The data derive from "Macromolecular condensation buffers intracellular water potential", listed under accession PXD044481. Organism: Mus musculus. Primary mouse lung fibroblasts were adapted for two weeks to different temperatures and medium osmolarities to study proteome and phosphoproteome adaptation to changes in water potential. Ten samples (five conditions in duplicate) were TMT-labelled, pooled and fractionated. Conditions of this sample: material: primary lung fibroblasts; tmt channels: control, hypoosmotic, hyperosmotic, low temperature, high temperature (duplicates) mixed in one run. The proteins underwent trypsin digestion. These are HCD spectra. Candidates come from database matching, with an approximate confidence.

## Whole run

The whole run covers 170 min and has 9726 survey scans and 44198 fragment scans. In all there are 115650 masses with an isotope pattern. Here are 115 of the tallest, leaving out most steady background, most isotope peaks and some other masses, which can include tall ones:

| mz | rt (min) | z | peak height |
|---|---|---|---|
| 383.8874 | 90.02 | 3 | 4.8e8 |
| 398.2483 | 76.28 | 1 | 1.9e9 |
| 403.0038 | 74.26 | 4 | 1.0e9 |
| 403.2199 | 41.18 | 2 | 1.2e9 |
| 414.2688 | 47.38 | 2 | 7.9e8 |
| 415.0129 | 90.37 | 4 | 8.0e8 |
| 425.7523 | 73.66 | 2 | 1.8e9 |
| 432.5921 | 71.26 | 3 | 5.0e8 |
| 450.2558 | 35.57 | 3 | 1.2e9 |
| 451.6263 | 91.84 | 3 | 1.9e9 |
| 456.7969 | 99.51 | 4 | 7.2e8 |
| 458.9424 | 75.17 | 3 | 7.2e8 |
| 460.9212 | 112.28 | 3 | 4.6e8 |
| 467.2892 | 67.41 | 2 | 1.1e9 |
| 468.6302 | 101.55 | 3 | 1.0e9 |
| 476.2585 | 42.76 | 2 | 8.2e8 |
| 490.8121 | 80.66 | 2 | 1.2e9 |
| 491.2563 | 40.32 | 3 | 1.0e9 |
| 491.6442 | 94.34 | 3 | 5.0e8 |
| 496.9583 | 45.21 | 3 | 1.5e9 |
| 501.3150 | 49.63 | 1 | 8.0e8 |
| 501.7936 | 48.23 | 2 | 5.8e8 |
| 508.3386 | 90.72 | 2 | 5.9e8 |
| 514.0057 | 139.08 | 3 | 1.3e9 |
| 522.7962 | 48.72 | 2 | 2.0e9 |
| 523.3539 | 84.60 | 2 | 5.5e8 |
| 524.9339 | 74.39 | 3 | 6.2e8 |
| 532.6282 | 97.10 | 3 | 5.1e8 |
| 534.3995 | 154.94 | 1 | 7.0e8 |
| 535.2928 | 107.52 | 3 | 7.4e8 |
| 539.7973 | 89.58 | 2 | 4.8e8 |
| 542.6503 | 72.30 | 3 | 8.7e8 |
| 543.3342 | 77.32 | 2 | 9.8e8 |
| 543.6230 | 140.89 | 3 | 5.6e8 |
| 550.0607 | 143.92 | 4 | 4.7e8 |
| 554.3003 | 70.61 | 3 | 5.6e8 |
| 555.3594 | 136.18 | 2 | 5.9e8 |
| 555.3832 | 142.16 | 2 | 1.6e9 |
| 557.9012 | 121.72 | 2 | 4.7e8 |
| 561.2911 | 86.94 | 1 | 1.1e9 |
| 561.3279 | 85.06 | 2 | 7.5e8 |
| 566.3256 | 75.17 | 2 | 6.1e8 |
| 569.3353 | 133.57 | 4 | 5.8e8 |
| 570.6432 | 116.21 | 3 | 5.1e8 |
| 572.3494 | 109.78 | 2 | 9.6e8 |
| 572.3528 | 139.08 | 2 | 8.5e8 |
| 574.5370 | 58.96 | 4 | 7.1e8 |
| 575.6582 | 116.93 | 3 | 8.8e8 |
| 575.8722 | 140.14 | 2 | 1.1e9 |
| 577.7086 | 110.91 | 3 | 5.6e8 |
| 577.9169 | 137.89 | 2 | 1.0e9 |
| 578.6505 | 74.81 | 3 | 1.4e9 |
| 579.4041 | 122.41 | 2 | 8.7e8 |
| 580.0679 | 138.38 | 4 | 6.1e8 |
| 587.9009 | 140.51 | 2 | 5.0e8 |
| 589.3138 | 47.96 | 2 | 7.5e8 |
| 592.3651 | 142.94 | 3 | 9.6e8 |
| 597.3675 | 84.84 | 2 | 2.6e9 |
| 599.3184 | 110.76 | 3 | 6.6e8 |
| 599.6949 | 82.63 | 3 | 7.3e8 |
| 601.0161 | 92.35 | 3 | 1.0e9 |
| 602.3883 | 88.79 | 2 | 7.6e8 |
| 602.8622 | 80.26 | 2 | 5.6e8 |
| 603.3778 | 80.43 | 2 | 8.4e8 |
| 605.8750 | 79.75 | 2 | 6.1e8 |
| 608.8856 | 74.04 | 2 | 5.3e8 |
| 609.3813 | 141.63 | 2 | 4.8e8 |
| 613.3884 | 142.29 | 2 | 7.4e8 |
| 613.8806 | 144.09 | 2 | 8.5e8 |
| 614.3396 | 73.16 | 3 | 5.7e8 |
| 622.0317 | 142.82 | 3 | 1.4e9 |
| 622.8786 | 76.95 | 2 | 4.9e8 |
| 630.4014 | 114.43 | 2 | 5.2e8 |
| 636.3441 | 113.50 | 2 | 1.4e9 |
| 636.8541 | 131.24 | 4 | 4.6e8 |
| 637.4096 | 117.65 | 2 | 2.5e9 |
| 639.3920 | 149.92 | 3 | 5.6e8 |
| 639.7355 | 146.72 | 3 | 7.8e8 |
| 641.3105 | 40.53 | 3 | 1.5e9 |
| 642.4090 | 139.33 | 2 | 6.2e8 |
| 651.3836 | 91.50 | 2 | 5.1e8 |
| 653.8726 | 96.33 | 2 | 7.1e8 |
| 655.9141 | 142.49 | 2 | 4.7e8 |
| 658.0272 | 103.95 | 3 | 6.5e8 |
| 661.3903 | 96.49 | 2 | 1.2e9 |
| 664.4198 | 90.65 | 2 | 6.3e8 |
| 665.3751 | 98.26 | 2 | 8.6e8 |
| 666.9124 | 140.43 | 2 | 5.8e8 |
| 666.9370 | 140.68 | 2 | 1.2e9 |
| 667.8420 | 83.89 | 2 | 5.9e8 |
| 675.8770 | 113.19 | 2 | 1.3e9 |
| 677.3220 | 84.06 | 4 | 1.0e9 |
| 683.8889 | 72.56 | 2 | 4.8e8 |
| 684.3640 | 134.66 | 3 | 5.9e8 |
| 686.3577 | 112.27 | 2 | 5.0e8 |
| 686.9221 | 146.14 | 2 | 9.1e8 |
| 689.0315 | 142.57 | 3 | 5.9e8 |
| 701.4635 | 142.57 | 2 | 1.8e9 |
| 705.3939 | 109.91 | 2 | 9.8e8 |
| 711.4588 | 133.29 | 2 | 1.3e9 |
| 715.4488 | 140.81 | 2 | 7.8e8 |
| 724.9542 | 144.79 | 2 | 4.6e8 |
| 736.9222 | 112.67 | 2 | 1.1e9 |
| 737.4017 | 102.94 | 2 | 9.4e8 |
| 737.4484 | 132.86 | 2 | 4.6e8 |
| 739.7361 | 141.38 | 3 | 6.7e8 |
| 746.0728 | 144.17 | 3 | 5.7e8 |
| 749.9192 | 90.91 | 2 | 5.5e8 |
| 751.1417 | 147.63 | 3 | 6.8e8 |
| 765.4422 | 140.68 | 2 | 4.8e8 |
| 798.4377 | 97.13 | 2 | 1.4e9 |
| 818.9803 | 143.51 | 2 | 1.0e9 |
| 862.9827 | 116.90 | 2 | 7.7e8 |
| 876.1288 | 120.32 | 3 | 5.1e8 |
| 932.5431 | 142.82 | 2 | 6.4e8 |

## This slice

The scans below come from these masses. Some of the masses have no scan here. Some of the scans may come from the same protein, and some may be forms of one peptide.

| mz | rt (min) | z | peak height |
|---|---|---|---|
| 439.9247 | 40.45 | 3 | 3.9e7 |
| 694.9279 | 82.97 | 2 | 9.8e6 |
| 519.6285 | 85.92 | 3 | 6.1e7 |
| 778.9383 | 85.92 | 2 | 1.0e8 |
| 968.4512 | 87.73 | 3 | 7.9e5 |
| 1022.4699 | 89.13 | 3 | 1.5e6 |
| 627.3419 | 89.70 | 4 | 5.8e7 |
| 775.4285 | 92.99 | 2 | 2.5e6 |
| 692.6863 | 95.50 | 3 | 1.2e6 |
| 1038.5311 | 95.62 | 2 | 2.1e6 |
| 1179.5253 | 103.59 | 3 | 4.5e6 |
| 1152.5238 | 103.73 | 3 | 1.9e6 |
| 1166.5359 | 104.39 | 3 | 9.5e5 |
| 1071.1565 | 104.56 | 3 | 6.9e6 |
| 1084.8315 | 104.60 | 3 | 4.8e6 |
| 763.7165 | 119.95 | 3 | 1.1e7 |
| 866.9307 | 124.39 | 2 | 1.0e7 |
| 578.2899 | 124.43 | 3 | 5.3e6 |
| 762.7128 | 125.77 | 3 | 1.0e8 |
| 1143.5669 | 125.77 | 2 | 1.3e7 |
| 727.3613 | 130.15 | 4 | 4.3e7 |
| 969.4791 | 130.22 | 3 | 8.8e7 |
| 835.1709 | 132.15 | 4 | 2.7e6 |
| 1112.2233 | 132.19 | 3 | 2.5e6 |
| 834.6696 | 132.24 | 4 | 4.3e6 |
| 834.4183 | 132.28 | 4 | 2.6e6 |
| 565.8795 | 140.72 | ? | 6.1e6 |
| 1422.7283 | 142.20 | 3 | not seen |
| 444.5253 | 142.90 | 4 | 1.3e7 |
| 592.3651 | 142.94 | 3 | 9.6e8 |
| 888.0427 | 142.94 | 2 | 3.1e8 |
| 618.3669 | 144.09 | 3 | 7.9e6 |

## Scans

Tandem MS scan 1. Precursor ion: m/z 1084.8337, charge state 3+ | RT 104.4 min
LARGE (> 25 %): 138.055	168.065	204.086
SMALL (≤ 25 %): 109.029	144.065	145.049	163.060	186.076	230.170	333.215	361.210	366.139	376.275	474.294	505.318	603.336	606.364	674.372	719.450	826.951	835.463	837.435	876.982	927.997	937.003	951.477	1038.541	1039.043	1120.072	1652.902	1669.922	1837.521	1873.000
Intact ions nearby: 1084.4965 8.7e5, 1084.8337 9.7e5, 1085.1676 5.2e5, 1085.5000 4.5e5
Fragment annotation:
376.275 → y1+ +K[TMT6plex]
505.318 → y2+ +E
606.364 → y3+ +T
719.450 → y4+ +L
361.210 → b1+ +[TMT6plex]-M
474.294 → b2+ +L
603.336 → b3+ +E
674.372 → b4+ +A
837.435 → b5+ +Y
951.477 → b6+ +N
333.215 → a1+
138.055 → HexNAc fragment oxonium
144.065 → HexNAc fragment oxonium
168.065 → HexNAc-2H2O oxonium
186.076 → HexNAc-H2O oxonium
204.086 → HexNAc oxonium
366.139 → HexHexNAc oxonium
835.463 → Y0++
937.003 → Y1++
1038.541 → Y2++
1669.922 → Y0+
1873.000 → Y1+
230.170 → tag ion
1039.043 → Y2++ isotope
Best match: [TMT6plex]-MLEAYN[Glycan:HexNAc3Hex6]LTEK[TMT6plex] selected as M+1 (confidence 90%)
Source protein: Collagen alpha-1(XII) chain (Col12a1, Q60847)

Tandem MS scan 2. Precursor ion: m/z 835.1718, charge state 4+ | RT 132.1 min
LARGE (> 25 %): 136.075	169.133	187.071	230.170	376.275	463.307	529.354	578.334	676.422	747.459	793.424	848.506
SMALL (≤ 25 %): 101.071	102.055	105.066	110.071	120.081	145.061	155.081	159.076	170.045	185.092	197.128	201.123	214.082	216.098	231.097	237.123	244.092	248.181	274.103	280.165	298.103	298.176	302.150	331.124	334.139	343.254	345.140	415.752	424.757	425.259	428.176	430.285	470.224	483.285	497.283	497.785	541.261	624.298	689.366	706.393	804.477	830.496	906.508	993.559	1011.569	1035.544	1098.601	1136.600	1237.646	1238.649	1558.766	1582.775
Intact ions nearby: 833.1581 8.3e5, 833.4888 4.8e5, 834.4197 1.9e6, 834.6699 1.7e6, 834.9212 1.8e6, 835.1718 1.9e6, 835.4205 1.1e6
Fragment annotation:
376.275 → y1+ +K[TMT6plex]
463.307 → y2+ +S
578.334 → y3+ +D
706.393 → y4+ +Q
793.424 → y5+ +S
906.508 → y6+ +L
1035.544 → y7+ +E
1136.600 → y8+ +T
1237.646 → y9+ +T
343.254 → b1+ +[TMT6plex]-I
430.285 → b2+ +S
529.354 → b3+ +V
676.422 → b4+ +F
747.459 → b5+ +A
848.506 → b6+ +T
1011.569 → b7+ +Y
1098.601 → b8+ +S
689.366 → y4-NH3+
830.496 → b6-H2O+
993.559 → b7-H2O+
145.061 → int(SG)
159.076 → int(TG)
169.133 → int(PV-CO)
187.071 → int(GE)
197.128 → int(PV)
201.123 → int(VT)
216.098 → int(SQ)
231.097 → int(TE)
244.092 → int(QD)
274.103 → int(SGE)
280.165 → int(PVT-H2O)
298.176 → int(PVT)
331.124 → int(SQD)
345.140 → int(TGDA)
470.224 → int(PVTGD)
541.261 → int(PVTGDA)
101.071 → imm. Q
102.055 → imm. E
120.081 → imm. F
136.075 → imm. Y
230.170 → tag ion
1238.649 → y9+ isotope
Best match: [TMT6plex]-ISVFATYSSGEGEPVTGDATTELSQDSK[TMT6plex] selected as M+3 (confidence 99%)
Source protein: Collagen alpha-1(XII) chain (Col12a1, Q60847)

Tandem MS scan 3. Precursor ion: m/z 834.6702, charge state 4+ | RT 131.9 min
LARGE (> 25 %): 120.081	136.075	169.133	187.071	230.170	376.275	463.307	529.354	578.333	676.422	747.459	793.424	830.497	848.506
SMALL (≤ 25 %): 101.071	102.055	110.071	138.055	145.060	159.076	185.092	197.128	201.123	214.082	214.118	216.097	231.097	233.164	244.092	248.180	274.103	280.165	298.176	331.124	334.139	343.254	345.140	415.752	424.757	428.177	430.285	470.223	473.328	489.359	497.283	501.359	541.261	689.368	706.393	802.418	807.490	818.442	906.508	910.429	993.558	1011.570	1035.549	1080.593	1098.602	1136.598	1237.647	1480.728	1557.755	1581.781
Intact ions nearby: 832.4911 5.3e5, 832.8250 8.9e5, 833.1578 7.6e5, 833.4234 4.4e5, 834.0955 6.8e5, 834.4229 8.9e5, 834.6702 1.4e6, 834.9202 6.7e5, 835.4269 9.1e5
Fragment annotation:
376.275 → y1+ +K[TMT6plex]
463.307 → y2+ +S
578.333 → y3+ +D
706.393 → y4+ +Q
793.424 → y5+ +S
906.508 → y6+ +L
1035.549 → y7+ +E
1136.598 → y8+ +T
1237.647 → y9+ +T
1480.728 → y12+ +GDA
1581.781 → y13+ +T
343.254 → b1+ +[TMT6plex]-I
430.285 → b2+ +S
529.354 → b3+ +V
676.422 → b4+ +F
747.459 → b5+ +A
848.506 → b6+ +T
1011.570 → b7+ +Y
1098.602 → b8+ +S
1557.755 → b13+
689.368 → y4-NH3+
830.497 → b6-H2O+
993.558 → b7-H2O+
1080.593 → b8-H2O+
501.359 → a3+
145.060 → int(SG)
159.076 → int(TG)
169.133 → int(PV-CO)
187.071 → int(GE)
197.128 → int(PV)
201.123 → int(VT)
216.097 → int(SQ)
231.097 → int(TE)
244.092 → int(QD)
274.103 → int(SGE)
280.165 → int(PVT-H2O)
298.176 → int(PVT)
331.124 → int(SQD)
345.140 → int(TGDA)
470.223 → int(PVTGD)
541.261 → int(PVTGDA)
101.071 → imm. Q
102.055 → imm. E
120.081 → imm. F
136.075 → imm. Y
230.170 → tag ion
Best match: [TMT6plex]-ISVFATYSSGEGEPVTGDATTELSQDSK[TMT6plex] selected as M+1 (confidence 99%)
Source protein: Collagen alpha-1(XII) chain (Col12a1, Q60847)

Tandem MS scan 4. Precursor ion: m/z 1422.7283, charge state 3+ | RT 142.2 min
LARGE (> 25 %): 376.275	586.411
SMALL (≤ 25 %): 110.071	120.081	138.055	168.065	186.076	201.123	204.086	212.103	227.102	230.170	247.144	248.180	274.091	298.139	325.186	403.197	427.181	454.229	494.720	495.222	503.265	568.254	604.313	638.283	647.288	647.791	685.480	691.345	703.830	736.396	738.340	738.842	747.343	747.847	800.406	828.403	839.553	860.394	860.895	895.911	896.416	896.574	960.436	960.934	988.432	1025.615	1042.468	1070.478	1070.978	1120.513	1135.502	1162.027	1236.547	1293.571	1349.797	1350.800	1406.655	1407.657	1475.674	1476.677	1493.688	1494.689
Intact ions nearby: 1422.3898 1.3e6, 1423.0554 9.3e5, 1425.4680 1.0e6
Fragment annotation:
376.275 → y1+ +K[TMT6plex]
586.411 → y3+ +PI
685.480 → y4+ +V
839.553 → y6+ +PG
896.574 → y7+ +G
1025.615 → y8+ +E
1349.797 → y11+ +PNL
503.265 → b3+ +[TMT6plex]-GSE
604.313 → b4+ +T
691.345 → b5+ +S
828.403 → b6+ +H
988.432 → b7+ +C[Carbamidomethyl]
494.720 → b7++
1135.502 → b8+ +F
568.254 → b8++
1236.547 → b9+ +T
1293.571 → b10+ +G
647.288 → b10++
1406.655 → b11+ +L
703.830 → b11++
1493.688 → b12+ +S
747.343 → b12++
860.394 → b14++ +PE
895.911 → b15++ +A
960.436 → b16++ +E
1070.478 → b18++ +YG
638.283 → b10-H2O++
1475.674 → b12-H2O+
738.340 → b12-H2O++
800.406 → a6+
201.123 → int(LS)
212.103 → int(PN)
227.102 → int(PE)
247.144 → int(VF)
298.139 → int(PEA)
325.186 → int(PNL)
427.181 → int(PEAE)
454.229 → int(PNLE)
110.071 → imm. H
120.081 → imm. F
230.170 → tag ion
495.222 → b7++ isotope
647.791 → b10++ isotope
738.842 → b12-H2O++ isotope
747.847 → b12++ isotope
860.895 → b14++ isotope
896.416 → b15++ isotope
960.934 → b16++ isotope
1070.978 → b18++ isotope
1350.800 → y11+ isotope
1407.657 → b11+ isotope
1476.677 → b12-H2O+ isotope
1494.689 → b12+ isotope
Best match: [TMT6plex]-GSETSHC[Carbamidomethyl]FTGLSPEAEYGVTVFVQTPNLEGPGVPIK[TMT6plex] selected as M+3 (confidence 90%); or [TMT6plex]-GSETSHC[Carbamidomethyl]FTGLSPEAEYGVTVFVQ[Deamidated]TPNLEGPGVPIK[TMT6plex] selected as M+2 (confidence 5%)
Either deamidation, or the instrument picked a heavier isotope.
Source protein: Collagen alpha-1(XII) chain (Col12a1, Q60847)

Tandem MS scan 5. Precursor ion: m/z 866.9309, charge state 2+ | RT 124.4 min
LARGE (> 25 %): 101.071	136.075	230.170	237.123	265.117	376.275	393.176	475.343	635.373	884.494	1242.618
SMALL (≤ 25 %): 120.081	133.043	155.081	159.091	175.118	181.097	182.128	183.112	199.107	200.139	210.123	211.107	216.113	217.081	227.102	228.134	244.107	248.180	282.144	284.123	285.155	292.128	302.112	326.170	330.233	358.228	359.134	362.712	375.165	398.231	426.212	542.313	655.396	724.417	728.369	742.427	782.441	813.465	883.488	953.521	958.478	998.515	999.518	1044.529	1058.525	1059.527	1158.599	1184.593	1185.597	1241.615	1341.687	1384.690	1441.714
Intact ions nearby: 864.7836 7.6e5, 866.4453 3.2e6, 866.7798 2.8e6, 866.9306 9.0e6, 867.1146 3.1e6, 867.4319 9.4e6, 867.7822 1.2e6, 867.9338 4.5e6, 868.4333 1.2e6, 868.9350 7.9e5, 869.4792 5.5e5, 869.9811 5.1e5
Fragment annotation:
376.275 → y1+ +K[TMT6plex]
475.343 → y2+ +V
635.373 → y3+ +C[Carbamidomethyl]
782.441 → y4+ +F
883.488 → y5+ +T
998.515 → y6+ +D
1184.593 → y7+ +W
1241.615 → y8+ +G
265.117 → b2+ +TY
393.176 → b3+ +Q
375.165 → b3-H2O+
237.123 → a2+
200.139 → int(QV-CO)
216.113 → int(GW-CO)
217.081 → int(DT)
228.134 → int(QV)
244.107 → int(GW)
285.155 → int(QVG)
292.128 → int(YQ)
302.112 → int(WD)
359.134 → int(GWD)
101.071 → imm. Q
120.081 → imm. F
133.043 → imm. C(cam)
136.075 → imm. Y
159.091 → imm. W
230.170 → tag ion
999.518 → y6+ isotope
Best match: TYQVGWDTFC[Carbamidomethyl]VK[TMT6plex] (confidence 99%)
Source protein: Collagen alpha-1(XII) chain (Col12a1, Q60847)

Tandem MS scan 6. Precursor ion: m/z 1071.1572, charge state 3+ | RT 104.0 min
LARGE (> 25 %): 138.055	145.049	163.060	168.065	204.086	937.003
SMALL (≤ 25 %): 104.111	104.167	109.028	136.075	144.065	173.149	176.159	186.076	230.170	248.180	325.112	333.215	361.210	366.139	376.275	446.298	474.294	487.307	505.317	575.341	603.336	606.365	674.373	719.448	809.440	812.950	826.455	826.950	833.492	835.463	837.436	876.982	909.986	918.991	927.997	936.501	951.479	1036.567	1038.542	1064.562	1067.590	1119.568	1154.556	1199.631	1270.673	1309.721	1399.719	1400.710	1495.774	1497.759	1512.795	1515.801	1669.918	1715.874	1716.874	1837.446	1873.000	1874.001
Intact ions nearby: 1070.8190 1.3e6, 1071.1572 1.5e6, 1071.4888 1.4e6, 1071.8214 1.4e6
Fragment annotation:
376.275 → y1+ +K[TMT6plex]
505.317 → y2+ +E
606.365 → y3+ +T
719.448 → y4+ +L
833.492 → y5+ +N
1067.590 → y7+ +AY
1309.721 → y9+ +LE
361.210 → b1+ +[TMT6plex]-M
474.294 → b2+ +L
603.336 → b3+ +E
674.373 → b4+ +A
837.436 → b5+ +Y
951.479 → b6+ +N
1064.562 → b7+ +L
487.307 → y2-H2O+
333.215 → a1+
446.298 → a2+
575.341 → a3+
809.440 → a5+
1036.567 → a7+
138.055 → HexNAc fragment oxonium
144.065 → HexNAc fragment oxonium
168.065 → HexNAc-2H2O oxonium
186.076 → HexNAc-H2O oxonium
204.086 → HexNAc oxonium
366.139 → HexHexNAc oxonium
835.463 → Y0++
937.003 → Y1++
1038.542 → Y2++
1119.568 → Y3++
1669.918 → Y0+
1873.000 → Y1+
136.075 → imm. Y
230.170 → tag ion
1874.001 → Y1+ isotope
Best match: [TMT6plex]-MLEAYN[Glycan:HexNAc2Hex7]LTEK[TMT6plex] selected as M+1 (confidence 90%)
Source protein: Collagen alpha-1(XII) chain (Col12a1, Q60847)

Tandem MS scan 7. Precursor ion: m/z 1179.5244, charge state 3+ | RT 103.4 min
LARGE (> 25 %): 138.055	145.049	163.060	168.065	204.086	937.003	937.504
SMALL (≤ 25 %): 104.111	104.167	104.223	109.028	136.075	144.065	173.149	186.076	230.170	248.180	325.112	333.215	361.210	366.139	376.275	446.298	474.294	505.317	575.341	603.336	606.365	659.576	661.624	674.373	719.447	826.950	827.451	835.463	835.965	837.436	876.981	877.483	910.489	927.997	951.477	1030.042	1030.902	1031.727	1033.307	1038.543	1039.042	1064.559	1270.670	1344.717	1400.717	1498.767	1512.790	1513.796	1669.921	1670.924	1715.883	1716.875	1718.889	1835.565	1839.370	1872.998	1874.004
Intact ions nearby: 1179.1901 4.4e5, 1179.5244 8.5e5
Fragment annotation:
376.275 → y1+ +K[TMT6plex]
505.317 → y2+ +E
606.365 → y3+ +T
719.447 → y4+ +L
361.210 → b1+ +[TMT6plex]-M
474.294 → b2+ +L
603.336 → b3+ +E
674.373 → b4+ +A
837.436 → b5+ +Y
951.477 → b6+ +N
1064.559 → b7+ +L
333.215 → a1+
446.298 → a2+
575.341 → a3+
138.055 → HexNAc fragment oxonium
144.065 → HexNAc fragment oxonium
168.065 → HexNAc-2H2O oxonium
186.076 → HexNAc-H2O oxonium
204.086 → HexNAc oxonium
366.139 → HexHexNAc oxonium
835.463 → Y0++
937.003 → Y1++
1038.543 → Y2++
1669.921 → Y0+
1872.998 → Y1+
136.075 → imm. Y
230.170 → tag ion
835.965 → Y0++ isotope
937.504 → Y1++ isotope
1039.042 → Y2++ isotope
1670.924 → Y0+ isotope
1874.004 → Y1+ isotope
Best match: [TMT6plex]-MLEAYN[Glycan:HexNAc2Hex9]LTEK[TMT6plex] selected as M+2 (confidence 90%)
Source protein: Collagen alpha-1(XII) chain (Col12a1, Q60847)

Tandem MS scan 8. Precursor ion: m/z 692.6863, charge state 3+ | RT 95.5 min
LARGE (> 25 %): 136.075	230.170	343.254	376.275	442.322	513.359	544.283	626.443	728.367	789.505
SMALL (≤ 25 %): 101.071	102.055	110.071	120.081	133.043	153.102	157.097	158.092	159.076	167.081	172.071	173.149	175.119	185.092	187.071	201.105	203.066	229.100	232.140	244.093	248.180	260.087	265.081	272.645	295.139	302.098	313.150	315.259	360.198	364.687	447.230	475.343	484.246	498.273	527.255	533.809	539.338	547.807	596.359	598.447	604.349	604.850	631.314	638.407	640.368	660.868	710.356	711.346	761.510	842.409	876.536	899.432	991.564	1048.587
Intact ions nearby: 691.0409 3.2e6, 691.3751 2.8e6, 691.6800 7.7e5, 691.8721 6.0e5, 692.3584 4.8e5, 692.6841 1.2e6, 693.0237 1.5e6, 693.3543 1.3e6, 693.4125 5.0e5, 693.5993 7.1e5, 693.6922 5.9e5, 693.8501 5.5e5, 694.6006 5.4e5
Fragment annotation:
175.119 → y1+ +R
232.140 → y2+ +G
360.198 → y3+ +Q
447.230 → y4+ +S
544.283 → y5+ +P
272.645 → y5++
631.314 → y6+ +S
728.367 → y7+ +P
364.687 → y7++
842.409 → y8+ +N
899.432 → y9+ +G
343.254 → b1+ +[TMT6plex]-I
442.322 → b2+ +V
513.359 → b3+ +A
626.443 → b4+ +L
789.505 → b5+ +Y
876.536 → b6+ +S
991.564 → b7+ +D
1048.587 → b8+ +G
158.092 → y1-NH3+
527.255 → y5-NH3+
710.356 → y7-H2O+
711.346 → y7-NH3+
315.259 → a1+
598.447 → a4+
761.510 → a5+
157.097 → int(PS-CO)
159.076 → int(GE-CO)
167.081 → int(PS-H2O)
172.071 → int(GN)
185.092 → int(PS)
187.071 → int(GE)
203.066 → int(SD)
244.093 → int(GEG)
260.087 → int(SDG)
295.139 → int(PSQ-H2O)
302.098 → int(DGE)
313.150 → int(PSQ)
101.071 → imm. Q
102.055 → imm. E
136.075 → imm. Y
230.170 → tag ion
Best match: [TMT6plex]-IVALYSDGEGNPSPSQGR (confidence 99%)
Source protein: Collagen alpha-1(XII) chain (Col12a1, Q60847)

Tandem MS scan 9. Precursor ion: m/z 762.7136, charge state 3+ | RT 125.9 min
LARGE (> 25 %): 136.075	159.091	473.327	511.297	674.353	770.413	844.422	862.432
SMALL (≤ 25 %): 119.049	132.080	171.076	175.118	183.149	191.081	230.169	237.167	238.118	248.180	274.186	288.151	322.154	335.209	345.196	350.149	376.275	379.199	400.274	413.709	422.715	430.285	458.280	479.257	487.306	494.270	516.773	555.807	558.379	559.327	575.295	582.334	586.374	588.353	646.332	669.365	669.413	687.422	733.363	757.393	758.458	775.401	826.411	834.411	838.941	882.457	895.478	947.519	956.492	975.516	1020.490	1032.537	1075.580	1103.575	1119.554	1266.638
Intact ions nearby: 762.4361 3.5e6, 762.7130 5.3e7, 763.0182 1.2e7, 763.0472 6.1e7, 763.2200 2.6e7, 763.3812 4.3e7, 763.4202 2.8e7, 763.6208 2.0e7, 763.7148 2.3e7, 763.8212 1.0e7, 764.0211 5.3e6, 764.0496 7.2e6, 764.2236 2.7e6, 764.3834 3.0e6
Fragment annotation:
175.118 → y1+ +R
274.186 → y2+ +V
575.295 → y5+ +PGM[Oxidation]
288.151 → y5++
646.332 → y6+ +A
733.363 → y7+ +S
834.411 → y8+ +T
1020.490 → y9+ +W
345.196 → b1+ +[TMT6plex]-D
458.280 → b2+ +I
559.327 → b3+ +T
674.353 → b4+ +D
775.401 → b5+ +T
862.432 → b6+ +S
975.516 → b7+ +I
1032.537 → b8+ +G
1103.575 → b9+ +A
1266.638 → b10+ +Y
511.297 → y5-CH4SO+
582.334 → y6-CH4SO+
669.365 → y7-CH4SO+
770.413 → y8-CH4SO+
956.492 → y9-CH4SO+
1119.554 → y10-CH4SO+
757.393 → b5-H2O+
844.422 → b6-H2O+
430.285 → a2+
947.519 → a7+
1075.580 → a9+
322.154 → int(YW-CO)
350.149 → int(YW)
136.075 → imm. Y
159.091 → imm. W
230.169 → tag ion
Best match: [TMT6plex]-DITDTSIGAYWTSAPGM[Oxidation]VR (confidence 98%)
Source protein: Collagen alpha-1(XII) chain (Col12a1, Q60847)

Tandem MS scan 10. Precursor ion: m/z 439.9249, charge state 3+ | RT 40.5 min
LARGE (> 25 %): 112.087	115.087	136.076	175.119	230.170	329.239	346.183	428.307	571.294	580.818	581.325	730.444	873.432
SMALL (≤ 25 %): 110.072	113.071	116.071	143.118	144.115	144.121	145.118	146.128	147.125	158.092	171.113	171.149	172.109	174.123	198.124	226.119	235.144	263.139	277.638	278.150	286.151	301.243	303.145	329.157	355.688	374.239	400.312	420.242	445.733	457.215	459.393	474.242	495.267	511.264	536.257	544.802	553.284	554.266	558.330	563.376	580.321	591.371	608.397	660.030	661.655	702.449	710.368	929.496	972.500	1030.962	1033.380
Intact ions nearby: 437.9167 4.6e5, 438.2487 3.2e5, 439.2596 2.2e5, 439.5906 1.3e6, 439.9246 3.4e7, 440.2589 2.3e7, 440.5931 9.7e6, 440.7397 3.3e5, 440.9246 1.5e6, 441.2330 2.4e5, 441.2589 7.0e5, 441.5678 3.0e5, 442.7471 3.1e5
Fragment annotation:
175.119 → y1+ +R
346.183 → y4+ +GGG
474.242 → y5+ +Q
571.294 → y6+ +P
286.151 → y6++
445.733 → y8++ +YR
495.267 → y9++ +V
329.239 → b1+ +[TMT6plex]-V
428.307 → b2+ +V
591.371 → b3+ +Y
374.239 → b4++ +R
158.092 → y1-NH3+
329.157 → y4-NH3+
457.215 → y5-NH3+
554.266 → y6-NH3+
277.638 → y6-NH3++
710.368 → y7-NH3+
355.688 → y7-NH3++
873.432 → y8-NH3+
972.500 → y9-NH3+
730.444 → b4-NH3+
301.243 → a1+
400.312 → a2+
563.376 → a3+
198.124 → int(PQ-CO)
226.119 → int(PQ)
235.144 → int(VY-CO)
263.139 → int(VY)
112.087 → imm. R-NH3
136.076 → imm. Y
230.170 → tag ion
Best match: [TMT6plex]-VVYRPQGGGR (confidence 99%)
Source protein: Collagen alpha-1(XII) chain (Col12a1, Q60847)

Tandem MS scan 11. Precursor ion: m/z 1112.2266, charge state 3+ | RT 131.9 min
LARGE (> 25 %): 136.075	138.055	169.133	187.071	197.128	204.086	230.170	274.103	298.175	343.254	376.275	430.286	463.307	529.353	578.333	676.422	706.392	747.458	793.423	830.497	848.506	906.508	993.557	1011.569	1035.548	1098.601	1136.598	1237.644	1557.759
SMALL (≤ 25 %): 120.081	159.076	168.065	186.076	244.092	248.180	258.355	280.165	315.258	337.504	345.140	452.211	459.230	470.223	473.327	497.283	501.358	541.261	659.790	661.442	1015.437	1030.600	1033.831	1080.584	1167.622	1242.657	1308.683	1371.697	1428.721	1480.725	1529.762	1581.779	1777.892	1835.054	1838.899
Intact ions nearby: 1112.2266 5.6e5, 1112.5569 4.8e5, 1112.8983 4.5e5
Fragment annotation:
376.275 → y1+ +K[TMT6plex]
463.307 → y2+ +S
578.333 → y3+ +D
706.392 → y4+ +Q
793.423 → y5+ +S
906.508 → y6+ +L
1035.548 → y7+ +E
1136.598 → y8+ +T
1237.644 → y9+ +T
1308.683 → y10+ +A
1480.725 → y12+ +GD
1581.779 → y13+ +T
1777.892 → y15+ +PV
343.254 → b1+ +[TMT6plex]-I
430.286 → b2+ +S
529.353 → b3+ +V
676.422 → b4+ +F
747.458 → b5+ +A
848.506 → b6+ +T
1011.569 → b7+ +Y
1098.601 → b8+ +S
1242.657 → b10+ +SG
1371.697 → b11+ +E
1428.721 → b12+ +G
1557.759 → b13+ +E
830.497 → b6-H2O+
993.557 → b7-H2O+
1080.584 → b8-H2O+
1167.622 → b9-H2O+
315.258 → a1+
501.358 → a3+
1529.762 → a13+
159.076 → int(TG)
169.133 → int(PV-CO)
187.071 → int(GE)
197.128 → int(PV)
244.092 → int(QD)
274.103 → int(SGE)
280.165 → int(PVT-H2O)
298.175 → int(PVT)
345.140 → int(TGDA)
470.223 → int(PVTGD)
541.261 → int(PVTGDA)
120.081 → imm. F
136.075 → imm. Y
230.170 → tag ion
Best match: [TMT6plex]-ISVFATYSSGEGEPVTGDATTELSQDSK[TMT6plex] (confidence 99%)
Source protein: Collagen alpha-1(XII) chain (Col12a1, Q60847)

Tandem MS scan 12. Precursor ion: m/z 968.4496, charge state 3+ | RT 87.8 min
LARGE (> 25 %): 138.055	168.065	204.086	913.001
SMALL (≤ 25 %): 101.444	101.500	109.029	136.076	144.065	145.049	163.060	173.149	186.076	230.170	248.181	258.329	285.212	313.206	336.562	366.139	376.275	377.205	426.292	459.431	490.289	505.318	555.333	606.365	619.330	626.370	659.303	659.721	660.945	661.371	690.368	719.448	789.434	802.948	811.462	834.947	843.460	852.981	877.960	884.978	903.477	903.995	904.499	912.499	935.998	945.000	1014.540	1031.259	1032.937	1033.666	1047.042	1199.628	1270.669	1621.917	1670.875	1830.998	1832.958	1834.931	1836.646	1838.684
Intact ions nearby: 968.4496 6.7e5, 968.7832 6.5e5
Fragment annotation:
376.275 → y1+ +K[TMT6plex]
505.318 → y2+ +E
606.365 → y3+ +T
719.448 → y4+ +L
377.205 → b1+ +[TMT6plex]-M[Oxidation]
490.289 → b2+ +L
619.330 → b3+ +E
690.368 → b4+ +A
426.292 → b2-CH4SO+
555.333 → b3-CH4SO+
626.370 → b4-CH4SO+
789.434 → b5-CH4SO+
903.477 → b6-CH4SO+
138.055 → HexNAc fragment oxonium
144.065 → HexNAc fragment oxonium
168.065 → HexNAc-2H2O oxonium
186.076 → HexNAc-H2O oxonium
204.086 → HexNAc oxonium
366.139 → HexHexNAc oxonium
843.460 → Y0++
945.000 → Y1++
136.076 → imm. Y
230.170 → tag ion
Best match: [TMT6plex]-M[Oxidation]LEAYN[Glycan:HexNAc2Hex5]LTEK[TMT6plex] selected as M+1 (confidence 90%)
Source protein: Collagen alpha-1(XII) chain (Col12a1, Q60847)

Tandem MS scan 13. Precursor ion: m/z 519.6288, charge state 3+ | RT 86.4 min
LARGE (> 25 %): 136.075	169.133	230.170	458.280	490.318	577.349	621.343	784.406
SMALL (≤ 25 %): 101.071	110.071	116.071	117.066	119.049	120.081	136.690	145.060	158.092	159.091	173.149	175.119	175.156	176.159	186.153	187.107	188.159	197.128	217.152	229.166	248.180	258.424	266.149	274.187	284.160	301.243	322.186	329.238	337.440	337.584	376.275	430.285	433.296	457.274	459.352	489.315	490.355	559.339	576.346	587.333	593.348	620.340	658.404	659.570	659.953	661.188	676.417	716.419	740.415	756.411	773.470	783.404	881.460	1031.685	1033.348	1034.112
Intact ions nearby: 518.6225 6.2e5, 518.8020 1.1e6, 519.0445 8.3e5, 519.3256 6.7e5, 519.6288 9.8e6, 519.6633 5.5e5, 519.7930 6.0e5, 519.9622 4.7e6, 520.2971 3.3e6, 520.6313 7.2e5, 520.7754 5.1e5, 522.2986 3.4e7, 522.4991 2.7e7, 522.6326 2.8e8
Fragment annotation:
376.275 → y1+ +K[TMT6plex]
433.296 → y2+ +G
217.152 → y2++
490.318 → y3+ +G
577.349 → y4+ +S
676.417 → y5+ +V
773.470 → y6+ +P
329.238 → b1+ +[TMT6plex]-V
458.280 → b2+ +E
621.343 → b3+ +Y
784.406 → b4+ +Y
881.460 → b5+ +P
559.339 → y4-H2O+
658.404 → y5-H2O+
301.243 → a1+
430.285 → a2+
593.348 → a3+
756.411 → a4+
117.066 → int(SG-CO)
145.060 → int(SG)
169.133 → int(PV-CO)
187.107 → int(VS)
197.128 → int(PV)
266.149 → int(PVS-H2O)
284.160 → int(PVS)
136.075 → imm. Y
230.170 → tag ion
Best match: [TMT6plex]-VEYYPVSGGK[TMT6plex] (confidence 99%)
Source protein: Collagen alpha-1(XII) chain (Col12a1, Q60847)

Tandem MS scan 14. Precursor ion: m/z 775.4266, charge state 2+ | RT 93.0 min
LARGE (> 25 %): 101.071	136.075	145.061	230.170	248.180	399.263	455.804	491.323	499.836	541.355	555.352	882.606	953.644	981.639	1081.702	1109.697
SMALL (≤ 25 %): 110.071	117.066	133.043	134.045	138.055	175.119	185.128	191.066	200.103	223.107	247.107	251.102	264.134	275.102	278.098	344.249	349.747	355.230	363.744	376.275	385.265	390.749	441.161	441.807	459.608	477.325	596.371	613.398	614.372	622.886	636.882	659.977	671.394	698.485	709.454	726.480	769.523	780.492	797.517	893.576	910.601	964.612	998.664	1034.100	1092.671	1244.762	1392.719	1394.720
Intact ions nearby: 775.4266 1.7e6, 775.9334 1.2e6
Fragment annotation:
134.045 → y1+ +D
191.066 → y2+ +G
278.098 → y3+ +S
441.161 → y4+ +Y
613.398 → b3+ +[TMT6plex]-RVQ
726.480 → b4+ +I
797.517 → b5+ +A
910.601 → b6+ +L
455.804 → b6++
981.639 → b7+ +A
491.323 → b7++
1109.697 → b8+ +Q
555.352 → b8++
636.882 → b9++ +Y
596.371 → b3-NH3+
709.454 → b4-NH3+
780.492 → b5-NH3+
893.576 → b6-NH3+
964.612 → b7-NH3+
1092.671 → b8-NH3+
671.394 → b10-H2O++
698.485 → a4+
769.523 → a5+
882.606 → a6+
953.644 → a7+
1081.702 → a8+
117.066 → int(SG-CO)
145.061 → int(SG)
185.128 → int(IA)
200.103 → int(AQ)
223.107 → int(YS-CO)
251.102 → int(YS)
101.071 → imm. Q
136.075 → imm. Y
230.170 → tag ion
Best match: [TMT6plex]-RVQIALAQYSGD (confidence 99%)
Source protein: Collagen alpha-1(XII) chain (Col12a1, Q60847)

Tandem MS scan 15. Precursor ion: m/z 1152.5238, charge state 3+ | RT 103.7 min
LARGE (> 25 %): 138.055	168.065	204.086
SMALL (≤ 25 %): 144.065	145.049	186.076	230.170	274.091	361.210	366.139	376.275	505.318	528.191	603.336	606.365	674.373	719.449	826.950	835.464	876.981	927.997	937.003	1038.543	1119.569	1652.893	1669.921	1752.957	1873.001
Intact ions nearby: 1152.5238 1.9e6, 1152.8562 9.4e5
Fragment annotation:
376.275 → y1+ +K[TMT6plex]
505.318 → y2+ +E
606.365 → y3+ +T
719.449 → y4+ +L
361.210 → b1+ +[TMT6plex]-M
603.336 → b3+ +LE
674.373 → b4+ +A
138.055 → HexNAc fragment oxonium
144.065 → HexNAc fragment oxonium
168.065 → HexNAc-2H2O oxonium
186.076 → HexNAc-H2O oxonium
204.086 → HexNAc oxonium
366.139 → HexHexNAc oxonium
528.191 → Hex2HexNAc oxonium
835.464 → Y0++
937.003 → Y1++
1038.543 → Y2++
1119.569 → Y3++
1669.921 → Y0+
1873.001 → Y1+
230.170 → tag ion
Best match: [TMT6plex]-MLEAYN[Glycan:HexNAc4Hex6]LTEK[TMT6plex] selected as M+1 (confidence 90%)
Source protein: Collagen alpha-1(XII) chain (Col12a1, Q60847)

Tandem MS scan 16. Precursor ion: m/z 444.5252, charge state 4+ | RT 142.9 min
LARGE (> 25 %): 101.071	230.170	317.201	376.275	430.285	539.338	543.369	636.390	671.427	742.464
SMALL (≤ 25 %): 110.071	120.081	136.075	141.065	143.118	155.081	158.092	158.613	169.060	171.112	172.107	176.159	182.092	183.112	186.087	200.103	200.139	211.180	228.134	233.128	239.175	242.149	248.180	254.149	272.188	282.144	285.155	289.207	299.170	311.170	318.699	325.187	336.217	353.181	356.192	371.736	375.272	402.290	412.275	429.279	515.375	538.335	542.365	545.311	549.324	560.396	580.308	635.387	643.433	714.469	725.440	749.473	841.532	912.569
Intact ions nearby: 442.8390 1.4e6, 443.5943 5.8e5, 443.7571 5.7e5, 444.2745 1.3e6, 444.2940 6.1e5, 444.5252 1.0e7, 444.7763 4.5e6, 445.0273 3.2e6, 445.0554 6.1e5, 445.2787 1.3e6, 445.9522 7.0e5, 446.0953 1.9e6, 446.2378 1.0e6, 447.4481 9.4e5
Fragment annotation:
376.275 → y1+ +K[TMT6plex]
539.338 → y2+ +Y
636.390 → y3+ +P
318.699 → y3++
749.473 → y4+ +L
317.201 → b1+ +[TMT6plex]-S
430.285 → b2+ +L
543.369 → b3+ +L
671.427 → b4+ +Q
742.464 → b5+ +A
841.532 → b6+ +V
912.569 → b7+ +A
412.275 → b2-H2O+
725.440 → b5-NH3+
289.207 → a1+
402.290 → a2+
515.375 → a3+
643.433 → a4+
714.469 → a5+
143.118 → int(AV-CO)
158.092 → int(AN-CO)
171.112 → int(AV)
172.107 → int(QA-CO)
186.087 → int(AN)
200.103 → int(QA)
200.139 → int(NL-CO)
228.134 → int(NL)
242.149 → int(LQ)
285.155 → int(VAN)
299.170 → int(QAV)
325.187 → int(NLP)
356.192 → int(AVAN)
101.071 → imm. Q
136.075 → imm. Y
230.170 → tag ion
Best match: [TMT6plex]-SLLQAVANLPYK[TMT6plex] (confidence 99%)
Source protein: Collagen alpha-1(XII) chain (Col12a1, Q60847)

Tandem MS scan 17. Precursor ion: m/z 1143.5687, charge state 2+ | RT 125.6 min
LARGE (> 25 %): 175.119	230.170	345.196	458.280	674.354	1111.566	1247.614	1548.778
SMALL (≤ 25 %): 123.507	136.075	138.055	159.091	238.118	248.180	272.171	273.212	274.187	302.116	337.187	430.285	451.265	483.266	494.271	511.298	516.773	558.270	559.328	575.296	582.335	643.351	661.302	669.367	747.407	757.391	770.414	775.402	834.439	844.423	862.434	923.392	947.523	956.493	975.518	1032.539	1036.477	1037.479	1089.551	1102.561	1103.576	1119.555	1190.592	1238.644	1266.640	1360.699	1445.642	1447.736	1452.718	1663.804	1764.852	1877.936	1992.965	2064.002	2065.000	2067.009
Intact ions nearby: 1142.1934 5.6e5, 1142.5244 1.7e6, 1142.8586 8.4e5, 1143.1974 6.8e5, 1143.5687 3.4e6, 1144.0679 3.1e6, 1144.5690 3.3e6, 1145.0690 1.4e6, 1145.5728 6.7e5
The same neutral mass as scan 9, at another charge and at about the same time. The peaks in common include that scan's b6+, b7+, b8+, b9+, b10+, y1+, y2+ and y5+.
Fragment annotation:
175.119 → y1+ +R
274.187 → y2+ +V
575.296 → y5+ +PGM[Oxidation]
345.196 → b1+ +[TMT6plex]-D
458.280 → b2+ +I
559.328 → b3+ +T
674.354 → b4+ +D
775.402 → b5+ +T
862.434 → b6+ +S
975.518 → b7+ +I
1032.539 → b8+ +G
1103.576 → b9+ +A
1266.640 → b10+ +Y
1452.718 → b11+ +W
511.298 → y5-CH4SO+
558.270 → y5-NH3+
582.335 → y6-CH4SO+
669.367 → y7-CH4SO+
770.414 → y8-CH4SO+
956.493 → y9-CH4SO+
1119.555 → y10-CH4SO+
1190.592 → y11-CH4SO+
1247.614 → y12-CH4SO+
1360.699 → y13-CH4SO+
1447.736 → y14-CH4SO+
1548.778 → y15-CH4SO+
1663.804 → y16-CH4SO+
1764.852 → y17-CH4SO+
1877.936 → y18-CH4SO+
757.391 → b5-H2O+
844.423 → b6-H2O+
430.285 → a2+
747.407 → a5+
834.439 → a6+
947.523 → a7+
1238.644 → a10+
1111.566 → precursor-CH4SO++
302.116 → int(PGM[Oxidation])
136.075 → imm. Y
159.091 → imm. W
230.170 → tag ion
Best match: [TMT6plex]-DITDTSIGAYWTSAPGM[Oxidation]VR (confidence 98%)
Source protein: Collagen alpha-1(XII) chain (Col12a1, Q60847)

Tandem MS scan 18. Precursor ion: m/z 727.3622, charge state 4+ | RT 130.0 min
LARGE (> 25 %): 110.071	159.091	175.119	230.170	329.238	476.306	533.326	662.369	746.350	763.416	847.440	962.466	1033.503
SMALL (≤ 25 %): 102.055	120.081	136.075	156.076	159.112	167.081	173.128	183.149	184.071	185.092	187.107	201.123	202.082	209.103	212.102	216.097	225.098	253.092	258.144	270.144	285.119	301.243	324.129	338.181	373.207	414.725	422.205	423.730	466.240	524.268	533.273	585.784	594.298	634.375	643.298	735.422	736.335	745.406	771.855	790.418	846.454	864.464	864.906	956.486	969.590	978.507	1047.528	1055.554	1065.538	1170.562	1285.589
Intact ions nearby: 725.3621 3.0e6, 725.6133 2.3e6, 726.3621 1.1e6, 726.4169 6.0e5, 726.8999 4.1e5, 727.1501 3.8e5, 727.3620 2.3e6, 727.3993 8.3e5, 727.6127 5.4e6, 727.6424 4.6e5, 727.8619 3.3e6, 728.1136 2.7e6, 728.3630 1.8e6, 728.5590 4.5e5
Fragment annotation:
175.119 → y1+ +R
338.181 → y2+ +Y
466.240 → y3+ +Q
594.298 → y4+ +Q
790.418 → y6+ +PV
847.440 → y7+ +G
962.466 → y8+ +D
1033.503 → y9+ +A
1170.562 → y10+ +H
585.784 → y10++
1285.589 → y11+ +D
643.298 → y11++
736.335 → y12++ +W
771.855 → y13++ +A
864.906 → y15++ +SV
329.238 → b1+ +[TMT6plex]-V
476.306 → b2+ +F
533.326 → b3+ +G
662.369 → b4+ +E
763.416 → b5+ +T
864.464 → b6+ +T
978.507 → b7+ +N
1065.538 → b8+ +S
745.406 → b5-H2O+
846.454 → b6-H2O+
1047.528 → b8-H2O+
301.243 → a1+
634.375 → a4+
735.422 → a5+
159.112 → int(SV-CO)
173.128 → int(SL-CO)
184.071 → int(NS-H2O)
187.107 → int(SV)
201.123 → int(SL)
202.082 → int(NS)
209.103 → int(HA)
216.097 → int(TN)
225.098 → int(DH-CO)
253.092 → int(DH)
258.144 → int(SVA)
324.129 → int(DHA)
102.055 → imm. E
110.071 → imm. H
120.081 → imm. F
136.075 → imm. Y
159.091 → imm. W
230.170 → tag ion
Best match: [TMT6plex]-VFGETTNSLSVAWDHADGPVQQYR (confidence 99%)
Source protein: Collagen alpha-1(XII) chain (Col12a1, Q60847)

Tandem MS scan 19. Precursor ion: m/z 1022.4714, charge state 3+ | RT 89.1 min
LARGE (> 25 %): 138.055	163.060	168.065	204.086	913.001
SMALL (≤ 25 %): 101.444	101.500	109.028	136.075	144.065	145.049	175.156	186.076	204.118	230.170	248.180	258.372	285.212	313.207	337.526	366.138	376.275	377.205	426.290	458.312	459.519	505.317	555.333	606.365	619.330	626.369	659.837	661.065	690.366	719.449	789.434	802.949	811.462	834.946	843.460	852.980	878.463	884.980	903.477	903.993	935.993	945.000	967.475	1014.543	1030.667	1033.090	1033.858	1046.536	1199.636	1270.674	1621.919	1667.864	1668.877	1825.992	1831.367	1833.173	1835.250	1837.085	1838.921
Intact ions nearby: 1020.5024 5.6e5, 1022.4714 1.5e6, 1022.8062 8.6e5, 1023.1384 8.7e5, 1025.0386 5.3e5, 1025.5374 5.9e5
Fragment annotation:
376.275 → y1+ +K[TMT6plex]
505.317 → y2+ +E
606.365 → y3+ +T
719.449 → y4+ +L
377.205 → b1+ +[TMT6plex]-M[Oxidation]
619.330 → b3+ +LE
690.366 → b4+ +A
967.475 → b6+ +YN
426.290 → b2-CH4SO+
555.333 → b3-CH4SO+
626.369 → b4-CH4SO+
789.434 → b5-CH4SO+
903.477 → b6-CH4SO+
138.055 → HexNAc fragment oxonium
144.065 → HexNAc fragment oxonium
168.065 → HexNAc-2H2O oxonium
186.076 → HexNAc-H2O oxonium
204.086 → HexNAc oxonium
366.138 → HexHexNAc oxonium
843.460 → Y0++
945.000 → Y1++
1046.536 → Y2++
136.075 → imm. Y
230.170 → tag ion
Best match: [TMT6plex]-M[Oxidation]LEAYN[Glycan:HexNAc2Hex6]LTEK[TMT6plex] selected as M+1 (confidence 90%)
Source protein: Collagen alpha-1(XII) chain (Col12a1, Q60847)

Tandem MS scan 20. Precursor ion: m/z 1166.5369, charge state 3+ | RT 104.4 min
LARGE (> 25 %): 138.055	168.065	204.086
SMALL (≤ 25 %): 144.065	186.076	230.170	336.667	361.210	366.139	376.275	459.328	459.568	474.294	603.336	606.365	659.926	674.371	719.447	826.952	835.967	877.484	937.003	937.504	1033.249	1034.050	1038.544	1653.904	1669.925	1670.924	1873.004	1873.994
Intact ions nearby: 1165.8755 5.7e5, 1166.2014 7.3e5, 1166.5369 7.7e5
Fragment annotation:
376.275 → y1+ +K[TMT6plex]
606.365 → y3+ +TE
719.447 → y4+ +L
361.210 → b1+ +[TMT6plex]-M
474.294 → b2+ +L
603.336 → b3+ +E
674.371 → b4+ +A
138.055 → HexNAc fragment oxonium
144.065 → HexNAc fragment oxonium
168.065 → HexNAc-2H2O oxonium
186.076 → HexNAc-H2O oxonium
204.086 → HexNAc oxonium
366.139 → HexHexNAc oxonium
937.003 → Y1++
1038.544 → Y2++
1669.925 → Y0+
1873.004 → Y1+
230.170 → tag ion
937.504 → Y1++ isotope
1670.924 → Y0+ isotope
1873.994 → Y1+ isotope
Best match: [TMT6plex]-MLEAYN[Glycan:HexNAc5Hex5]LTEK[TMT6plex] selected as M+2 (confidence 90%)
Source protein: Collagen alpha-1(XII) chain (Col12a1, Q60847)

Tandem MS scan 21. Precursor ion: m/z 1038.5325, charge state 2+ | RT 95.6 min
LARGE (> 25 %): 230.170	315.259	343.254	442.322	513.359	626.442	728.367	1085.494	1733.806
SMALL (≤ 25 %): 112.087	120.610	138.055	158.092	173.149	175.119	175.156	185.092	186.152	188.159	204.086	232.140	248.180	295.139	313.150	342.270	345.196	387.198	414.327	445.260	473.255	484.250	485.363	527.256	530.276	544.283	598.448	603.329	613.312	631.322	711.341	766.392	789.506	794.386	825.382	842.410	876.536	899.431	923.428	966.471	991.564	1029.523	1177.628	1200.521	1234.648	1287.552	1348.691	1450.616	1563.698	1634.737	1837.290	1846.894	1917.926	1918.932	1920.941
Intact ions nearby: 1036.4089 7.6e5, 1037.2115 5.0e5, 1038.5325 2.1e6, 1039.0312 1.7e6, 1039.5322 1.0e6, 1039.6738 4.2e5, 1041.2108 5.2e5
Same neutral mass as scan 8, at another charge and at about the same time. Recurring here: that scan's b6+, b7+, y1+, y2+, y5+, y7+, y8+ and y9+.
Fragment annotation:
175.119 → y1+ +R
232.140 → y2+ +G
544.283 → y5+ +PSQ
728.367 → y7+ +PS
842.410 → y8+ +N
899.431 → y9+ +G
1085.494 → y11+ +GE
1200.521 → y12+ +D
1287.552 → y13+ +S
1450.616 → y14+ +Y
1563.698 → y15+ +L
1634.737 → y16+ +A
1733.806 → y17+ +V
343.254 → b1+ +[TMT6plex]-I
442.322 → b2+ +V
513.359 → b3+ +A
626.442 → b4+ +L
789.506 → b5+ +Y
876.536 → b6+ +S
991.564 → b7+ +D
1177.628 → b9+ +GE
1234.648 → b10+ +G
1348.691 → b11+ +N
158.092 → y1-NH3+
527.256 → y5-NH3+
711.341 → y7-NH3+
825.382 → y8-NH3+
315.259 → a1+
414.327 → a2+
485.363 → a3+
598.448 → a4+
1029.523 → precursor-H2O++
185.092 → int(PS)
295.139 → int(PSQ-H2O)
313.150 → int(PSQ)
112.087 → imm. R-NH3
230.170 → tag ion
Best match: [TMT6plex]-IVALYSDGEGNPSPSQGR (confidence 99%)
Source protein: Collagen alpha-1(XII) chain (Col12a1, Q60847)

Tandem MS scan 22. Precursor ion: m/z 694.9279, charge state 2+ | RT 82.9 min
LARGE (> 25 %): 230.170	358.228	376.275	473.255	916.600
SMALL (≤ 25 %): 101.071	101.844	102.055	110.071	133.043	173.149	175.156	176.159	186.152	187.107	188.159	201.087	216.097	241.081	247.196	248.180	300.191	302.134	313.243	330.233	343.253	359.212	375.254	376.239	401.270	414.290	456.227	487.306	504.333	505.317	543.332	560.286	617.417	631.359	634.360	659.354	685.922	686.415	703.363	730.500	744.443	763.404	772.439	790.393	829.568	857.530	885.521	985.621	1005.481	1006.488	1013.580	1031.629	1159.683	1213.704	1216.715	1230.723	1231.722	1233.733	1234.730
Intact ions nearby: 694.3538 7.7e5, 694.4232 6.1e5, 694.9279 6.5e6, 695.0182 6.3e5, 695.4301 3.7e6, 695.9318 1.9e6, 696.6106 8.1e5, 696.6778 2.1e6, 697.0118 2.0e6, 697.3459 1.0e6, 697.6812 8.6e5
Fragment annotation:
376.275 → y1+ +K[TMT6plex]
504.333 → y2+ +Q
617.417 → y3+ +L
730.500 → y4+ +L
829.568 → y5+ +V
916.600 → y6+ +S
1031.629 → y7+ +N[Deamidated]
358.228 → b1+ +[TMT6plex]-Q
473.255 → b2+ +N[Deamidated]
560.286 → b3+ +S
659.354 → b4+ +V
772.439 → b5+ +L
885.521 → b6+ +L
1013.580 → b7+ +Q
487.306 → y2-NH3+
456.227 → b2-NH3+
330.233 → a1+
631.359 → a4+
744.443 → a5+
857.530 → a6+
685.922 → precursor-H2O++
686.415 → precursor-NH3++
187.107 → int(SV)
300.191 → int(SVL)
302.134 → int(N[Deamidated]SV)
101.071 → imm. Q
230.170 → tag ion
Best match: [TMT6plex]-QN[Deamidated]SVLLQK[TMT6plex] (confidence 99%)
Source protein: Collagen alpha-1(XII) chain (Col12a1, Q60847)

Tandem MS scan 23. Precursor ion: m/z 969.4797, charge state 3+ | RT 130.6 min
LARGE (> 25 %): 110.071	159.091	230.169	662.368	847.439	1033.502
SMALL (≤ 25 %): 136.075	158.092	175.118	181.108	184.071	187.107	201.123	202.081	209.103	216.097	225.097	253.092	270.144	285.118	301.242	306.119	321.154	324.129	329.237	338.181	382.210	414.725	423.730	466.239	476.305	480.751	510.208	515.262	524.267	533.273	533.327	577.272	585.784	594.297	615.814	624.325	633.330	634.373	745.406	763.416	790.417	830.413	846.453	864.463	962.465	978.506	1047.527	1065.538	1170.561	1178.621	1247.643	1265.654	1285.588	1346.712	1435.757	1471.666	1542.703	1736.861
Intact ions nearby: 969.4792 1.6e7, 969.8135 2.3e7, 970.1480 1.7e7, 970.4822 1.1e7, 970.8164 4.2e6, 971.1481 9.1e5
Same neutral mass as scan 18, in a different charge state. Shared peaks include scan 18's y4+, y6+, y7+, y8+, y9+, y10+, y10++ and y11+.
Fragment annotation:
175.118 → y1+ +R
338.181 → y2+ +Y
466.239 → y3+ +Q
594.297 → y4+ +Q
790.417 → y6+ +PV
847.439 → y7+ +G
962.465 → y8+ +D
1033.502 → y9+ +A
1170.561 → y10+ +H
585.784 → y10++
1285.588 → y11+ +D
1471.666 → y12+ +W
1542.703 → y13+ +A
329.237 → b1+ +[TMT6plex]-V
476.305 → b2+ +F
533.327 → b3+ +G
662.368 → b4+ +E
763.416 → b5+ +T
864.463 → b6+ +T
978.506 → b7+ +N
1065.538 → b8+ +S
1178.621 → b9+ +L
1265.654 → b10+ +S
1435.757 → b12+ +VA
1736.861 → b14+ +WD
158.092 → y1-NH3+
321.154 → y2-NH3+
577.272 → y4-NH3+
830.413 → y7-NH3+
745.406 → b5-H2O+
846.453 → b6-H2O+
1047.527 → b8-H2O+
1247.643 → b10-H2O+
1346.712 → b11-H2O+
301.242 → a1+
634.373 → a4+
181.108 → int(HA-CO)
184.071 → int(NS-H2O)
187.107 → int(SV)
201.123 → int(SL)
202.081 → int(NS)
209.103 → int(HA)
216.097 → int(TN)
225.097 → int(DH-CO)
253.092 → int(DH)
324.129 → int(DHA)
382.210 → int(GPVQ)
510.208 → int(AWDH)
110.071 → imm. H
136.075 → imm. Y
159.091 → imm. W
230.169 → tag ion
Best match: [TMT6plex]-VFGETTNSLSVAWDHADGPVQQYR (confidence 99%)
Source protein: Collagen alpha-1(XII) chain (Col12a1, Q60847)

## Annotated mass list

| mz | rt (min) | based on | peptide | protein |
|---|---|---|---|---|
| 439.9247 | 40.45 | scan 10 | [TMT6plex]-VVYRPQGGGR | Col12a1 |
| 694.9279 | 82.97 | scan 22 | [TMT6plex]-QN[Deamidated]SVLLQK[TMT6plex] | Col12a1 |
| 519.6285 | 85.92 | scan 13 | [TMT6plex]-VEYYPVSGGK[TMT6plex] | Col12a1 |
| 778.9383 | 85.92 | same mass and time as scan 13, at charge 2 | [TMT6plex]-VEYYPVSGGK[TMT6plex] | Col12a1 |
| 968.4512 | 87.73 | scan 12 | [TMT6plex]-M[Oxidation]LEAYN[Glycan:HexNAc2Hex5]LTEK[TMT6plex] selected as M+1 | Col12a1 |
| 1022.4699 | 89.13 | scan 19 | [TMT6plex]-M[Oxidation]LEAYN[Glycan:HexNAc2Hex6]LTEK[TMT6plex] selected as M+1 | Col12a1 |
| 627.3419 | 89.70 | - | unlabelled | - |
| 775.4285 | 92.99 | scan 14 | [TMT6plex]-RVQIALAQYSGD | Col12a1 |
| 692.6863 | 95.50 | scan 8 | [TMT6plex]-IVALYSDGEGNPSPSQGR | Col12a1 |
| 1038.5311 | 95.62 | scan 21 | [TMT6plex]-IVALYSDGEGNPSPSQGR | Col12a1 |
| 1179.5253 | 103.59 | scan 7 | [TMT6plex]-MLEAYN[Glycan:HexNAc2Hex9]LTEK[TMT6plex] selected as M+2 | Col12a1 |
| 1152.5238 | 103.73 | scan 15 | [TMT6plex]-MLEAYN[Glycan:HexNAc4Hex6]LTEK[TMT6plex] selected as M+1 | Col12a1 |
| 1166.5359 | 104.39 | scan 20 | [TMT6plex]-MLEAYN[Glycan:HexNAc5Hex5]LTEK[TMT6plex] selected as M+2 | Col12a1 |
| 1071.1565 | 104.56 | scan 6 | [TMT6plex]-MLEAYN[Glycan:HexNAc2Hex7]LTEK[TMT6plex] selected as M+1 | Col12a1 |
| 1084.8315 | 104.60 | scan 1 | [TMT6plex]-MLEAYN[Glycan:HexNAc3Hex6]LTEK[TMT6plex] selected as M+1 | Col12a1 |
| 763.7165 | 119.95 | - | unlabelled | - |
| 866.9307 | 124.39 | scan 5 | TYQVGWDTFC[Carbamidomethyl]VK[TMT6plex] | Col12a1 |
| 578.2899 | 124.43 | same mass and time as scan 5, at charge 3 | TYQVGWDTFC[Carbamidomethyl]VK[TMT6plex] | Col12a1 |
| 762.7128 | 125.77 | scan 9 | [TMT6plex]-DITDTSIGAYWTSAPGM[Oxidation]VR | Col12a1 |
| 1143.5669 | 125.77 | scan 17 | [TMT6plex]-DITDTSIGAYWTSAPGM[Oxidation]VR | Col12a1 |
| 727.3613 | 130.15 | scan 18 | [TMT6plex]-VFGETTNSLSVAWDHADGPVQQYR | Col12a1 |
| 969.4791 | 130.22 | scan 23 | [TMT6plex]-VFGETTNSLSVAWDHADGPVQQYR | Col12a1 |
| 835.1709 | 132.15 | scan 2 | [TMT6plex]-ISVFATYSSGEGEPVTGDATTELSQDSK[TMT6plex] selected as M+3 | Col12a1 |
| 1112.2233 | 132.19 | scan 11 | [TMT6plex]-ISVFATYSSGEGEPVTGDATTELSQDSK[TMT6plex] | Col12a1 |
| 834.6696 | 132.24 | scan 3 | [TMT6plex]-ISVFATYSSGEGEPVTGDATTELSQDSK[TMT6plex] selected as M+1 | Col12a1 |
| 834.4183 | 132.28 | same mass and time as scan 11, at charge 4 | [TMT6plex]-ISVFATYSSGEGEPVTGDATTELSQDSK[TMT6plex] | Col12a1 |
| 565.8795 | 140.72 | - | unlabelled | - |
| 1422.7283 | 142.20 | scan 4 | [TMT6plex]-GSETSHC[Carbamidomethyl]FTGLSPEAEYGVTVFVQTPNLEGPGVPIK[TMT6plex] selected as M+3 | Col12a1 |
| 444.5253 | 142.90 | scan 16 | [TMT6plex]-SLLQAVANLPYK[TMT6plex] | Col12a1 |
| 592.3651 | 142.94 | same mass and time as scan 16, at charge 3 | [TMT6plex]-SLLQAVANLPYK[TMT6plex] | Col12a1 |
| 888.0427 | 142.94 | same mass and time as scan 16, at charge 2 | [TMT6plex]-SLLQAVANLPYK[TMT6plex] | Col12a1 |
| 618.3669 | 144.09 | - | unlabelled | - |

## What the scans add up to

- Scans 1, 2, 3, 4, 5, 6, 7, 8, 9, 10, 11, 12, 13, 14, 15, 16, 17, 18, 19, 20, 21, 22 and 23: 12 peptides of Collagen alpha-1(XII) chain (Col12a1, Q60847). These scans cover residues 915-933, 973-1000, 1028-1037, 1235-1246, 1261-1272, 1417-1426, 1807-1814, 2006-2023, 2035-2058, 2214-2225, 2254-2289 and 2525-2534 of its 3120 residues.